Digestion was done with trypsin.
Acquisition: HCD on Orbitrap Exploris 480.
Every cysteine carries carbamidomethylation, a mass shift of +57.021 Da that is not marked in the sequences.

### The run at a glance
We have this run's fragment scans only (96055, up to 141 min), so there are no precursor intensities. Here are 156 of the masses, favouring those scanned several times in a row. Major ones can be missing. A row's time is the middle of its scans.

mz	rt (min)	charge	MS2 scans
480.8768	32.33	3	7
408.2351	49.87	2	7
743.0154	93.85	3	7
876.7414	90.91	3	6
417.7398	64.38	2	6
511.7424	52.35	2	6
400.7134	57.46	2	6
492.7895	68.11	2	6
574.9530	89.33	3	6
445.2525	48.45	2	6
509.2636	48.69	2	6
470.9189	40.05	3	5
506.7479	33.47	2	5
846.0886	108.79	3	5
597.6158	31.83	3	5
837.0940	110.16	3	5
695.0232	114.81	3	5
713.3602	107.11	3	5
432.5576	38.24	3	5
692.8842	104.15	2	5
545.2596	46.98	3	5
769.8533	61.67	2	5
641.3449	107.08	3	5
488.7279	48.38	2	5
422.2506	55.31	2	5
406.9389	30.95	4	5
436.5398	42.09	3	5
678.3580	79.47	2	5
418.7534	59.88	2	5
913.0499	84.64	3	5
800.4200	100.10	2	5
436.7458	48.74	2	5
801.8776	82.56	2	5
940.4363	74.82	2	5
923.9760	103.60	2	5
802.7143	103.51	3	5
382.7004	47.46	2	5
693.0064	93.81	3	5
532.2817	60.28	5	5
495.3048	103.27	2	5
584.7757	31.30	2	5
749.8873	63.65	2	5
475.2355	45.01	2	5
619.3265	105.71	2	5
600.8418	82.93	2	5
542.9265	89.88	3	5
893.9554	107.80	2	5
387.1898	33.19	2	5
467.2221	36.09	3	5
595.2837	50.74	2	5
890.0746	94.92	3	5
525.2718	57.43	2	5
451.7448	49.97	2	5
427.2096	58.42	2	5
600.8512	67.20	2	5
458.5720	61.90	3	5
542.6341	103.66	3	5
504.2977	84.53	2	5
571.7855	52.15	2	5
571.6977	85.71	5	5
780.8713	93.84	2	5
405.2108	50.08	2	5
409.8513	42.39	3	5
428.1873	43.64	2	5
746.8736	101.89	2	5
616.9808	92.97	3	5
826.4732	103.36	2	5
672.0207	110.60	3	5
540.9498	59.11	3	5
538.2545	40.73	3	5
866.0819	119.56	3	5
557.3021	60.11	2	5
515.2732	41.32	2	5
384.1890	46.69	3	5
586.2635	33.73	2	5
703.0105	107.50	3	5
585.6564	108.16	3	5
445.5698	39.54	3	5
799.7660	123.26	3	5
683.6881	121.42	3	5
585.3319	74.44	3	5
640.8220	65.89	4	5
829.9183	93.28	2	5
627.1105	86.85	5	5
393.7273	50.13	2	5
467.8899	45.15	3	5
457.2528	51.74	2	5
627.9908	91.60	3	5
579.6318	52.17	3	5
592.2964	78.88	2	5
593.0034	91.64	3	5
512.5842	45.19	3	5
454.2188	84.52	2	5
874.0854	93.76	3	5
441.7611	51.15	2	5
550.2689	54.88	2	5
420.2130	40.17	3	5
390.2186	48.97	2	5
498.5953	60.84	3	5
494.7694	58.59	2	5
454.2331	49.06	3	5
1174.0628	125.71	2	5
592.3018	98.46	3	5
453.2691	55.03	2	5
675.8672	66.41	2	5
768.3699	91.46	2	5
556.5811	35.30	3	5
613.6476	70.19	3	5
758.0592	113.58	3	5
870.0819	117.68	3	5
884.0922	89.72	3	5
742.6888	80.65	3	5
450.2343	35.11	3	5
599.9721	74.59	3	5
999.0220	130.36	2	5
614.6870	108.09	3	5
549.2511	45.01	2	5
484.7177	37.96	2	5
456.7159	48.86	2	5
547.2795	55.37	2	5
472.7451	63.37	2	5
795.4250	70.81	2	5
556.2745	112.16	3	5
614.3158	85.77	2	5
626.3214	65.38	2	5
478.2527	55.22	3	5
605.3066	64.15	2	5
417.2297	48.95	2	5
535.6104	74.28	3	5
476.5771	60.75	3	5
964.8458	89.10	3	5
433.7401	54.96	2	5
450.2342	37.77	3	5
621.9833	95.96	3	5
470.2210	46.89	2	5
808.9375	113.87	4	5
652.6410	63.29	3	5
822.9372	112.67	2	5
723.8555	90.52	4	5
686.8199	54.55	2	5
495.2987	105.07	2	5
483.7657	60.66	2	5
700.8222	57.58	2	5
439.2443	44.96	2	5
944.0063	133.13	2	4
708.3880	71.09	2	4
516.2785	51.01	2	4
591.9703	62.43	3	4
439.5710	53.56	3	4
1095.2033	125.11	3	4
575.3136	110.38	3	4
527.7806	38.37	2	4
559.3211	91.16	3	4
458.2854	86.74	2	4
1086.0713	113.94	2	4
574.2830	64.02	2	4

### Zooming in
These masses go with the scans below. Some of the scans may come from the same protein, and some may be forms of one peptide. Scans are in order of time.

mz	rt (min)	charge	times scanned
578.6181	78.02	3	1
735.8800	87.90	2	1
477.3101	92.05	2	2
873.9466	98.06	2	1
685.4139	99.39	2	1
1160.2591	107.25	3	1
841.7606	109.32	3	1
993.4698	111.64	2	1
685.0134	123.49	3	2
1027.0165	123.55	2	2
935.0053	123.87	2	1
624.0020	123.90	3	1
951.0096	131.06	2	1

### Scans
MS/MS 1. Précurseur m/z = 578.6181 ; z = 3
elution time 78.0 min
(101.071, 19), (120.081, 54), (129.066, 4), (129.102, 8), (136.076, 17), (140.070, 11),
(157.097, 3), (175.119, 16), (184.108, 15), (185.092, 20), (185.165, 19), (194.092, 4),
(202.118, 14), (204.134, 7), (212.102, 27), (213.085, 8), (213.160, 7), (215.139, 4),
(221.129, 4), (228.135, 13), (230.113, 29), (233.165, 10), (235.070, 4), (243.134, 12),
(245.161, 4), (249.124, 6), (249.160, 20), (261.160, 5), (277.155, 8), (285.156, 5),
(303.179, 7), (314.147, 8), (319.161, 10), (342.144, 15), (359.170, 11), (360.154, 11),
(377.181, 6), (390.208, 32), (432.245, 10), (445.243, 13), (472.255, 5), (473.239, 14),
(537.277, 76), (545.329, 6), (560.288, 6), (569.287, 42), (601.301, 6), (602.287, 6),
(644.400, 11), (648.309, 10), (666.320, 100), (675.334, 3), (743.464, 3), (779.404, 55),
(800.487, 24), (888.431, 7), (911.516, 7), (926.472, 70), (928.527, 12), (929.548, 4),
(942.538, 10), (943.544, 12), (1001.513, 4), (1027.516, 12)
Proposed peptide: YLEPTEIAEQHFTR (0.90)
Source protein: Uncharacterized protein (RL3409, Q1MDT0, Rhizobium johnstonii)
Peak labels: imm Q at 101.071; imm F at 120.081; imm Y at 136.076; y1 at 175.119; a2 at 249.160; b2 at 277.155; y4 at 560.288; y7 at 888.431; y8 at 1001.513
Likely interfering peptide: QTFLEFSQR (2+, m/z 578.29): b2 at 230.113; y2 at 303.179; b3 at 377.181; y3 at 390.208; y4 at 537.277; y5 at 666.320; y6 at 779.404; y7 at 926.472; y8 at 1027.516

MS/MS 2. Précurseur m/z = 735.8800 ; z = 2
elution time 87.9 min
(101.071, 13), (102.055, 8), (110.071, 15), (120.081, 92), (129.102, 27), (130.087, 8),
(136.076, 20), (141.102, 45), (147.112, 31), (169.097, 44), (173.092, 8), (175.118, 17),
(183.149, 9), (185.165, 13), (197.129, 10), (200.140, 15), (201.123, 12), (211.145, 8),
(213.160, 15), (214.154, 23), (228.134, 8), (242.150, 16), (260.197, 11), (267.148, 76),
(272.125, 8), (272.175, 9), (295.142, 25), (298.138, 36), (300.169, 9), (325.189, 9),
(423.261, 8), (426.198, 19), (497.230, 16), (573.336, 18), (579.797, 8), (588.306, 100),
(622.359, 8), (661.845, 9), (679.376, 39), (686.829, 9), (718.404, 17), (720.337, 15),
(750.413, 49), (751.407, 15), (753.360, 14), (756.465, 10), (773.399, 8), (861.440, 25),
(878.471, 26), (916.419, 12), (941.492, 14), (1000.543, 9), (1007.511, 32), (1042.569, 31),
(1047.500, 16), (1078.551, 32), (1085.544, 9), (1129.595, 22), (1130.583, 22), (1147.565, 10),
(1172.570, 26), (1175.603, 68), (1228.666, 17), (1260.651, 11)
Proposed peptide: unidentified
A peptide near this m/z would explain some peaks: FFPAEQAGGAAYLK (2+, m/z 735.38): y1 at 147.112; y2 at 260.197; b2 at 295.142; y3 at 423.261; y6 at 622.359; y7 at 679.376; b6 at 720.337; y8 at 750.413; y9 at 878.471; y10 at 1007.511; y11 at 1078.551; y12 at 1175.603

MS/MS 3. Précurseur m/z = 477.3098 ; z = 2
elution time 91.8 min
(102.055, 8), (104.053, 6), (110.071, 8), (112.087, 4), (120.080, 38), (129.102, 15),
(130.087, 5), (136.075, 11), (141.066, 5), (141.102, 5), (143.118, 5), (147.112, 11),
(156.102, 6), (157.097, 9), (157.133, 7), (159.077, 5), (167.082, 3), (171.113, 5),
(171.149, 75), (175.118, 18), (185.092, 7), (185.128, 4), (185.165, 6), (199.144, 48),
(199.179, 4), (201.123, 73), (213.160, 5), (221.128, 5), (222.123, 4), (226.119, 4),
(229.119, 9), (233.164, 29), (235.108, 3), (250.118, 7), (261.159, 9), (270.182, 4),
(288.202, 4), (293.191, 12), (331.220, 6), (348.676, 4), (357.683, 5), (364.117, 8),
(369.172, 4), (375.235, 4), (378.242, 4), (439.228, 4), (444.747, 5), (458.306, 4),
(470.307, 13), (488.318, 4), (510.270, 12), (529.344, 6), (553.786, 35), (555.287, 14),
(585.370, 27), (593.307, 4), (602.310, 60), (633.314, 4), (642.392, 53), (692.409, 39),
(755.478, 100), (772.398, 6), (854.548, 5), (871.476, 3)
Proposed peptide: VVLGPLSLR (0.99)
Source protein: Uncharacterized protein (RL3409, Q1MDT0, Rhizobium johnstonii)
Peak labels: imm R-17 at 112.087; a2 at 171.149; y1 at 175.118; b2 at 199.144; internal VLG at 270.182; y2 at 288.202; y5^2+ at 293.191; y3 at 375.235; y7^2+ at 378.242; y4-18 at 470.307; y4 at 488.318; y5 at 585.370; y6 at 642.392; y7 at 755.478; y8 at 854.548

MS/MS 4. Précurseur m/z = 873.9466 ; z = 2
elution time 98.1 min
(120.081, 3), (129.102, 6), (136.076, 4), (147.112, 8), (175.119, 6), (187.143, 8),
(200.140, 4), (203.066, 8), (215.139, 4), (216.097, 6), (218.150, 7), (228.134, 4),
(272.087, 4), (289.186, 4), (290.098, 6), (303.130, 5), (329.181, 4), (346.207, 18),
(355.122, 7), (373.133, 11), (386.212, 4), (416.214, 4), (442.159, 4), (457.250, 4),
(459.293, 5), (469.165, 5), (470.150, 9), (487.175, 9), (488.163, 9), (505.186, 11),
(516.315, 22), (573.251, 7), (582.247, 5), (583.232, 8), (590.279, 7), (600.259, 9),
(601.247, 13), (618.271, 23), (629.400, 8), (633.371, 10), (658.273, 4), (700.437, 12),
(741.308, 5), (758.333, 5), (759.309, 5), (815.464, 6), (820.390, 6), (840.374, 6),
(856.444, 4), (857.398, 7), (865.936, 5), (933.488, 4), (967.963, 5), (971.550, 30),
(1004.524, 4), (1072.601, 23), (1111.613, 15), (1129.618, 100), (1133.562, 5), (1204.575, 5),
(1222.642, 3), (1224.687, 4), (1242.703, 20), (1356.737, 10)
Proposed peptide: SDSTNLGTVGDALGLGAAK (0.99)
Source protein: Flagellin (flaD, Q1MLD8, Rhizobium johnstonii)
Peak labels: y1-18 at 129.102; y1 at 147.112; y2-18 at 200.140; b2 at 203.066; internal TN at 216.097; y2 at 218.150; internal NL at 228.134; b3-18 at 272.087; y3 at 289.186; b3 at 290.098; internal STN at 303.130; y4-17 at 329.181; y4 at 346.207; b4-18 at 373.133; internal STNL at 416.214; y5 at 459.293; b5-18 at 487.175; b5-17 at 488.163; b5 at 505.186; y6 at 516.315; a6 at 590.279; b6-18 at 600.259; b6-17 at 601.247; b6 at 618.271; y7 at 629.400; b7-17 at 658.273; y8 at 700.437; b8-18 at 758.333; b8-17 at 759.309; y9 at 815.464; b9-18 at 857.398; y11 at 971.550; y12 at 1072.601; y13-18 at 1111.613; y13 at 1129.618; y14-18 at 1224.687; y14 at 1242.703; y15 at 1356.737

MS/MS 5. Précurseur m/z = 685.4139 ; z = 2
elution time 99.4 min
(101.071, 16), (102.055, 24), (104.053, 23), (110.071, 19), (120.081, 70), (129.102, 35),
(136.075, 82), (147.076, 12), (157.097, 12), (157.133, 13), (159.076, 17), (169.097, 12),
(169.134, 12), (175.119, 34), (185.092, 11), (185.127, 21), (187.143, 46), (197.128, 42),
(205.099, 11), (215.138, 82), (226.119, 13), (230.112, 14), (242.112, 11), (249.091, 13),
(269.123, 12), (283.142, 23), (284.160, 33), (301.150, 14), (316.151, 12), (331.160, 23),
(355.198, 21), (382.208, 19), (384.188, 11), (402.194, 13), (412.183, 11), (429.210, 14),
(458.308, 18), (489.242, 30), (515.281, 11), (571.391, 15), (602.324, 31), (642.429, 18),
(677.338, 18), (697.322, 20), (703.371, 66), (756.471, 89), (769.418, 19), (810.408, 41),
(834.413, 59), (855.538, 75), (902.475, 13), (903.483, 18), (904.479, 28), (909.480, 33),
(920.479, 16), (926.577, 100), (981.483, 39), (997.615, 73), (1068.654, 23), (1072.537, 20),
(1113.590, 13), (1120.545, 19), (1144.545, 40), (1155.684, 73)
Proposed peptide: ITSAAAVNALAVLR (0.99)
Source protein: Flagellin (flaD, Q1MLD8, Rhizobium johnstonii)
Peak labels: internal AL-28 at 157.133; internal SA at 159.076; y1 at 175.119; internal AL at 185.127; a2 at 187.143; b2-18 at 197.128; b2 at 215.138; internal SAA at 230.112; b3-18 at 284.160; internal TSAA at 331.160; b4-18 at 355.198; y4 at 458.308; b6 at 515.281; y5 at 571.391; y6 at 642.429; y7 at 756.471; y8 at 855.538; y9 at 926.577; y10 at 997.615; y11 at 1068.654; y12 at 1155.684
Likely interfering peptide: KDGQPGNLVYFMTIENAR (3+, m/z 685.01): b3 at 301.150; b4 at 429.210; y4 at 489.242; y5 at 602.324; b7 at 697.322; y6 at 703.371; b8 at 810.408; y7 at 834.413; b9 at 909.480; y8 at 981.483; b10 at 1072.537; y9 at 1144.545

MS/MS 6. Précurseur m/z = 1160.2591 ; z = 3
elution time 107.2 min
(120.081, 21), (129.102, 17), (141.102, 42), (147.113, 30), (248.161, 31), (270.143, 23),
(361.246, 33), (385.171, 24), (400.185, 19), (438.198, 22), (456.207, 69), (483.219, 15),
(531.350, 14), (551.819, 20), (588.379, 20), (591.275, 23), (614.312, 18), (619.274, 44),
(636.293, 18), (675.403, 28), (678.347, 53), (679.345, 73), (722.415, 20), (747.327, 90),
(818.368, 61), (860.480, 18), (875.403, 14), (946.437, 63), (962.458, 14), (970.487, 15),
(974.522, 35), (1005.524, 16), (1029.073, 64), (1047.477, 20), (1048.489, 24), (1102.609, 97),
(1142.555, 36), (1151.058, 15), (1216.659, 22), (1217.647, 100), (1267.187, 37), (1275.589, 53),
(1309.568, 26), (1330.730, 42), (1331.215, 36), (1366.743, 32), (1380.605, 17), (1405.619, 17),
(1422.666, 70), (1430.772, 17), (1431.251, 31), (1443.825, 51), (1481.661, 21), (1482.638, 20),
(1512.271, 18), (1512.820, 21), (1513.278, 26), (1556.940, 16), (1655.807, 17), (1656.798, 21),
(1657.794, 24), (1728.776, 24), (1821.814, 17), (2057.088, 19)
Proposed peptide: APTGEYQAQTIDFPSSQTILIDKNNASGGLLTK (0.98)
Source protein: Flagellin (flaD, Q1MLD8, Rhizobium johnstonii)
Peak labels: imm F at 120.081; y1-18 at 129.102; a2 at 141.102; y1 at 147.113; y2 at 248.161; b3 at 270.143; y3 at 361.246; internal PTGE at 385.171; internal PSSQ at 400.185; b5-18 at 438.198; b5 at 456.207; y5 at 531.350; y11^2+ at 551.819; y6 at 588.379; a6 at 591.275; internal PSSQTI at 614.312; b6 at 619.274; y7 at 675.403; y14^2+ at 722.415; b7 at 747.327; b8 at 818.368; y9 at 860.480; b9 at 946.437; y10 at 974.522; y20^2+ at 1029.073; b10 at 1047.477; b10 13C at 1048.489; y11 at 1102.609; b11-18 at 1142.555; y23^2+ at 1216.659; y12 at 1217.647; y24^2+ at 1267.187; b12 at 1275.589; y13 at 1330.730; y25^2+ at 1331.215; y26^2+ at 1366.743; b13-17 at 1405.619; b13 at 1422.666; y27^2+ at 1430.772; y14 at 1443.825; y28^2+ at 1512.271; b17 at 1821.814; y20 at 2057.088

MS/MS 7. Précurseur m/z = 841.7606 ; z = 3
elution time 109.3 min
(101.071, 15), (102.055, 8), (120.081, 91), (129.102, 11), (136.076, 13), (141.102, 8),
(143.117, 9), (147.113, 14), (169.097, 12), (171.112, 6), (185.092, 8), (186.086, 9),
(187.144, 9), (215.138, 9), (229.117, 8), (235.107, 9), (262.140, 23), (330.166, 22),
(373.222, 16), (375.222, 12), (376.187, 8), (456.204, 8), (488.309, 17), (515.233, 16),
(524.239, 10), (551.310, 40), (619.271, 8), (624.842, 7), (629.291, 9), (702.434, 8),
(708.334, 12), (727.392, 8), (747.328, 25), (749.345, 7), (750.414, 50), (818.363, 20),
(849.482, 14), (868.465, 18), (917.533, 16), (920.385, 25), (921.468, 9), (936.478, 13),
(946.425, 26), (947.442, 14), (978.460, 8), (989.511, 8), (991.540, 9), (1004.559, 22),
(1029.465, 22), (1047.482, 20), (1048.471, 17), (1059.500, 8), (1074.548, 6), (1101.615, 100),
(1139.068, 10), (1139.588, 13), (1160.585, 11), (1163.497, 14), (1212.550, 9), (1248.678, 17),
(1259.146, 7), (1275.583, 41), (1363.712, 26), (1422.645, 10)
Compared with scan 6, this peptide measures about 955.50 Da lighter. Shared peaks include scan 6's b6, b7, b8, b9, b10, b12, b13 and y1. Moved by the same mass: that scan's y20 to 1101.615 (y10 here).
Proposed peptide: APTGEYQAQTIDFPSSQTILIDK (0.98)
Source protein: Flagellin (flaD, Q1MLD8, Rhizobium johnstonii)
Peak labels: imm Q at 101.071; imm E at 102.055; imm F at 120.081; y1-18 at 129.102; imm Y at 136.076; a2 at 141.102; y1 at 147.113; b2 at 169.097; internal PS at 185.092; internal TI-28 at 187.144; internal TI at 215.138; internal ID at 229.117; y2 at 262.140; internal TID at 330.166; y3 at 375.222; internal IDF at 376.187; b5 at 456.204; y4 at 488.309; y10^2+ at 551.310; b6 at 619.271; y11^2+ at 624.842; y6 at 702.434; b7 at 747.328; b8 at 818.363; y8 at 917.533; b9 at 946.425; y9 at 1004.559; b10-18 at 1029.465; b10 at 1047.482; y10 at 1101.615; y11 at 1248.678; b12 at 1275.583; y12 at 1363.712; b13 at 1422.645

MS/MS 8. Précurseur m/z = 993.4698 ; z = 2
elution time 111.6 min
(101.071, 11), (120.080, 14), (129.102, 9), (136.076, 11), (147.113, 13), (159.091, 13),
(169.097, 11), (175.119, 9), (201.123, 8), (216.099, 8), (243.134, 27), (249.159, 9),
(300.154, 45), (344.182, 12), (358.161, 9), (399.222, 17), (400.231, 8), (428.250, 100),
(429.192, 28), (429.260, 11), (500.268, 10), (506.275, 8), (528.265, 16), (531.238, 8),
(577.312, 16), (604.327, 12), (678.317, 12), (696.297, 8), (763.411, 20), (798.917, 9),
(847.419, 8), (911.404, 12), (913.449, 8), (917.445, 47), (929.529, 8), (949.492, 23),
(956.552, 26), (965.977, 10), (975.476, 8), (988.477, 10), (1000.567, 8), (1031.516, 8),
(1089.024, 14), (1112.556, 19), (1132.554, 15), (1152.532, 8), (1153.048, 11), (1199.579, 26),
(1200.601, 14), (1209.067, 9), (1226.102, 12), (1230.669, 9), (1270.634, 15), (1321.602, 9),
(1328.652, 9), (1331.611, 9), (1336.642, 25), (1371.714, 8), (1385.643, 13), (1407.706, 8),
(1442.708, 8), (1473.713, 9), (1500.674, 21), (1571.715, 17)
Proposed peptide: IETAADDASYWSVATVMR (0.99)
Source protein: Flagellin (flaD, Q1MLD8, Rhizobium johnstonii)
Peak labels: imm Y at 136.076; imm W at 159.091; y1 at 175.119; b2 at 243.134; b3 at 344.182; y4 at 506.275; y5 at 577.312; y7 at 763.411; y8 at 949.492; y9 at 1112.556; y10 at 1199.579; y11 at 1270.634; y12 at 1385.643; y13 at 1500.674; y14 at 1571.715
Likely interfering peptide: AIDVIDETGAAQM[Oxidation]LLPPSK (2+, m/z 993.02): y1 at 147.113; b3 at 300.154; b4 at 399.222; y4 at 428.250; b13 at 1331.611

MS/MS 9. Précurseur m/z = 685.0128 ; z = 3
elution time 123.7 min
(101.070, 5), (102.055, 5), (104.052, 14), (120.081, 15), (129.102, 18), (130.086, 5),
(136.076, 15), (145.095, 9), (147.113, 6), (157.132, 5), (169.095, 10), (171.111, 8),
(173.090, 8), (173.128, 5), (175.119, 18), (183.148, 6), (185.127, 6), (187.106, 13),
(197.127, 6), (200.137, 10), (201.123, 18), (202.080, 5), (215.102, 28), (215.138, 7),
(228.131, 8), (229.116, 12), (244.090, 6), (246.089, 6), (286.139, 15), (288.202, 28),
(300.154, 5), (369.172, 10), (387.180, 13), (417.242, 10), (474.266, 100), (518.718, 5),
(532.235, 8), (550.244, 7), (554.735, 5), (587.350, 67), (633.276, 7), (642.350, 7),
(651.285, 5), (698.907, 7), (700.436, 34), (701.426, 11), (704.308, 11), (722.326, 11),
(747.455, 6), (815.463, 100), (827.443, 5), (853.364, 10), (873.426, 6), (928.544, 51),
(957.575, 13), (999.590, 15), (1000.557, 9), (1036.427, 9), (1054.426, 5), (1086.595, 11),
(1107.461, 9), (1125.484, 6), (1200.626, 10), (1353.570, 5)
Proposed peptide: VDATYTAMNSAIDLIGEIR (0.99)
Source protein: Flagellin (flaD, Q1MLD8, Rhizobium johnstonii)
Peak labels: imm E at 102.055; imm M at 104.052; imm Y at 136.076; internal AT-28 at 145.095; internal AI-28 at 157.132; internal IG at 171.111; internal AT at 173.090; y1 at 175.119; internal AI at 185.127; a2 at 187.106; internal ID-28 at 201.123; internal NS at 202.080; b2 at 215.102; internal ID at 229.116; internal MN at 246.089; b3 at 286.139; y2 at 288.202; internal AID at 300.154; b4-18 at 369.172; b4 at 387.180; y3 at 417.242; y4 at 474.266; b5-18 at 532.235; b5 at 550.244; y5 at 587.350; b6-18 at 633.276; y6 at 700.436; b7 at 722.326; y7 at 815.463; b8 at 853.364; y8 at 928.544; y9 at 999.590; b10-18 at 1036.427; y10 at 1086.595; b11-18 at 1107.461; b11 at 1125.484

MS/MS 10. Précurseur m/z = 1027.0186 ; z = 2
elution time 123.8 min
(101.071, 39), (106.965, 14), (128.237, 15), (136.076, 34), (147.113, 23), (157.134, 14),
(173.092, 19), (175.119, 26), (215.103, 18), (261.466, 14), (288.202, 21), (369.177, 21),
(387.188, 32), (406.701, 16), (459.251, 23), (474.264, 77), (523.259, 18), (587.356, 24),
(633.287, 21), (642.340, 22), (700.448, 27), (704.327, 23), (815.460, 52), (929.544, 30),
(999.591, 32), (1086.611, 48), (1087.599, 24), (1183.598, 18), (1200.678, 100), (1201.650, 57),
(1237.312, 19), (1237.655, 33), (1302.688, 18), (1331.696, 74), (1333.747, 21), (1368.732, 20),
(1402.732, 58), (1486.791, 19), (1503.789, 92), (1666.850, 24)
The same neutral mass as scan 9, in a different charge state and at about the same time. Recurring here: scan 9's y1, y2, y4, y5, y6, y7, y9 and y10.
Proposed peptide: VDATYTAMNSAIDLIGEIR (0.99)
Source protein: Flagellin (flaD, Q1MLD8, Rhizobium johnstonii)
Peak labels: imm Y at 136.076; internal AT at 173.092; y1 at 175.119; b2 at 215.103; y2 at 288.202; b4-18 at 369.177; b4 at 387.188; y4 at 474.264; y5 at 587.356; b6-18 at 633.287; y6 at 700.448; b7-18 at 704.327; y7 at 815.460; y9 at 999.591; y10 at 1086.611; y11 at 1200.678; y12 at 1331.696; y13 at 1402.732; y14 at 1503.789; y15 at 1666.850

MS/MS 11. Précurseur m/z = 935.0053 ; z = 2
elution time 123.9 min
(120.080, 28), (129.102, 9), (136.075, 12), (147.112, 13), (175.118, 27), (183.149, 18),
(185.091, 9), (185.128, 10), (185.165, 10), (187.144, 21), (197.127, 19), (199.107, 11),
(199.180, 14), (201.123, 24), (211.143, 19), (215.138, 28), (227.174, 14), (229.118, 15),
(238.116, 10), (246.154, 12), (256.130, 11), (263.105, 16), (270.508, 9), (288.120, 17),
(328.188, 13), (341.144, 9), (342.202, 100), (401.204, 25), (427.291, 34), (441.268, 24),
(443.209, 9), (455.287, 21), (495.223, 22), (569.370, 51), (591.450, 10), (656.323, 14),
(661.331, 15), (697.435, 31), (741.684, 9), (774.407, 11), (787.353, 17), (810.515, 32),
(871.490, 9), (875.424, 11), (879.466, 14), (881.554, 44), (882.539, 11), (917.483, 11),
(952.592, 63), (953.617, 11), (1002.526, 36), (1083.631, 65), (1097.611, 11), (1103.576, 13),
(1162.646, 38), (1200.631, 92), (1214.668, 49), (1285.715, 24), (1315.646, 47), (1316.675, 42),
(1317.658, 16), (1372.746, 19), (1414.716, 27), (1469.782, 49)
Proposed peptide: ITANPSAMMAAIQPLIAR (0.99)
Source protein: a variant or close relative of Uncharacterized protein (RL3409, Q1MDT0, Rhizobium johnstonii)
Peak labels: y1 at 175.118; a2 at 187.144; b2-18 at 197.127; b2 at 215.138; internal PSA-18 at 238.116; y2 at 246.154; internal PSA at 256.130; y5 at 569.370; y6 at 697.435; y7 at 810.515; y8 at 881.554; y9 at 952.592; y10 at 1083.631; y11 at 1214.668; y12 at 1285.715; y13 at 1372.746; y14 at 1469.782

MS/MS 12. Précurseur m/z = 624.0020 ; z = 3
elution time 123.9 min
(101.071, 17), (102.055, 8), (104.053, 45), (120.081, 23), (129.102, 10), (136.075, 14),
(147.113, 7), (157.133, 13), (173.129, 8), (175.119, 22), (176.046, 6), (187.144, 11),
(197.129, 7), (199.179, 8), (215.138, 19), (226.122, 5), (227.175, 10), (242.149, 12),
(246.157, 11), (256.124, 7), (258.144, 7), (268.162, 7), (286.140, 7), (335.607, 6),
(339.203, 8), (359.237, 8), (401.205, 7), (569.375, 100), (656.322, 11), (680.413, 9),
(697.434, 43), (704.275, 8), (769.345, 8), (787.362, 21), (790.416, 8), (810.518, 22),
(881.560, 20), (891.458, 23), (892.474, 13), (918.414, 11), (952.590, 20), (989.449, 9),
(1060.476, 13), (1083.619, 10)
Proposed peptide: ITADPSAMMAAIQPLIAR (0.99)
Source protein: Uncharacterized protein (RL3409, Q1MDT0, Rhizobium johnstonii)
Peak labels: imm Q at 101.071; imm M at 104.053; y1 at 175.119; a2 at 187.144; b2-18 at 197.129; internal LI-28 at 199.179; b2 at 215.138; internal LI at 227.175; internal IQ at 242.149; y2 at 246.157; b3-18 at 268.162; internal IQP at 339.203; y3 at 359.237; b4 at 401.205; y5 at 569.375; b7 at 656.322; y6-17 at 680.413; y6 at 697.434; b8-18 at 769.345; b8 at 787.362; y7 at 810.518; y8 at 881.560; b9 at 918.414; y9 at 952.590; b10 at 989.449; b11 at 1060.476; y10 at 1083.619

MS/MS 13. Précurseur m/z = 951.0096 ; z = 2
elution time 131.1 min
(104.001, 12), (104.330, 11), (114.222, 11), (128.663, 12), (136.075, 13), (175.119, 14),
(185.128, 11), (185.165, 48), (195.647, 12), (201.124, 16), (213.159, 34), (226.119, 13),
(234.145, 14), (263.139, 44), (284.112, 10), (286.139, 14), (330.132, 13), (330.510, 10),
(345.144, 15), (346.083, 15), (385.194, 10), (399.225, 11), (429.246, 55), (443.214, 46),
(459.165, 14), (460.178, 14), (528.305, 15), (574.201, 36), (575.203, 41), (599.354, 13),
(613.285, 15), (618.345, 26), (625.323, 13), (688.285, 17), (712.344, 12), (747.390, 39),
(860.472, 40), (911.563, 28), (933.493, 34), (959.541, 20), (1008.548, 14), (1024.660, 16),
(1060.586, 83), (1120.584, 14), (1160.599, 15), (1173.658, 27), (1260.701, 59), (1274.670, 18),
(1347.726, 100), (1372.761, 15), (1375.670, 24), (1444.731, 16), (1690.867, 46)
Proposed peptide: not identified

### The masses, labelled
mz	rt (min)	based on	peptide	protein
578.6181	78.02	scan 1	YLEPTEIAEQHFTR	Uncharacterized protein (Q1MDT0)
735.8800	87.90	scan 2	unlabelled	-
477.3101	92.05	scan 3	VVLGPLSLR	Uncharacterized protein (Q1MDT0)
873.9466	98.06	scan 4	SDSTNLGTVGDALGLGAAK	flaD
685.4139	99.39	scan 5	ITSAAAVNALAVLR	flaD
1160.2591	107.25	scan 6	APTGEYQAQTIDFPSSQTILIDKNNASGGLLTK	flaD
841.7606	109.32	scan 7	APTGEYQAQTIDFPSSQTILIDK	flaD
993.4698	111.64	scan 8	IETAADDASYWSVATVMR	flaD
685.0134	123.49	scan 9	VDATYTAMNSAIDLIGEIR	flaD
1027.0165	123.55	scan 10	VDATYTAMNSAIDLIGEIR	flaD
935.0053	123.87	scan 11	ITANPSAMMAAIQPLIAR	a variant or close relative of Uncharacterized protein (Q1MDT0)
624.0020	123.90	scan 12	ITADPSAMMAAIQPLIAR	Uncharacterized protein (Q1MDT0)
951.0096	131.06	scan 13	unlabelled	-

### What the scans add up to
- Scans 1, 3, 11 and 12: 4 peptides of Uncharacterized protein (RL3409, Q1MDT0, Rhizobium johnstonii) or of its close relatives.
- Scans 4, 5, 6, 7, 8, 9 and 10: 6 peptides of Flagellin (flaD, Q1MLD8, Rhizobium johnstonii). These scans cover residues 5-18, 37-92 and 154-186 of its 320 residues.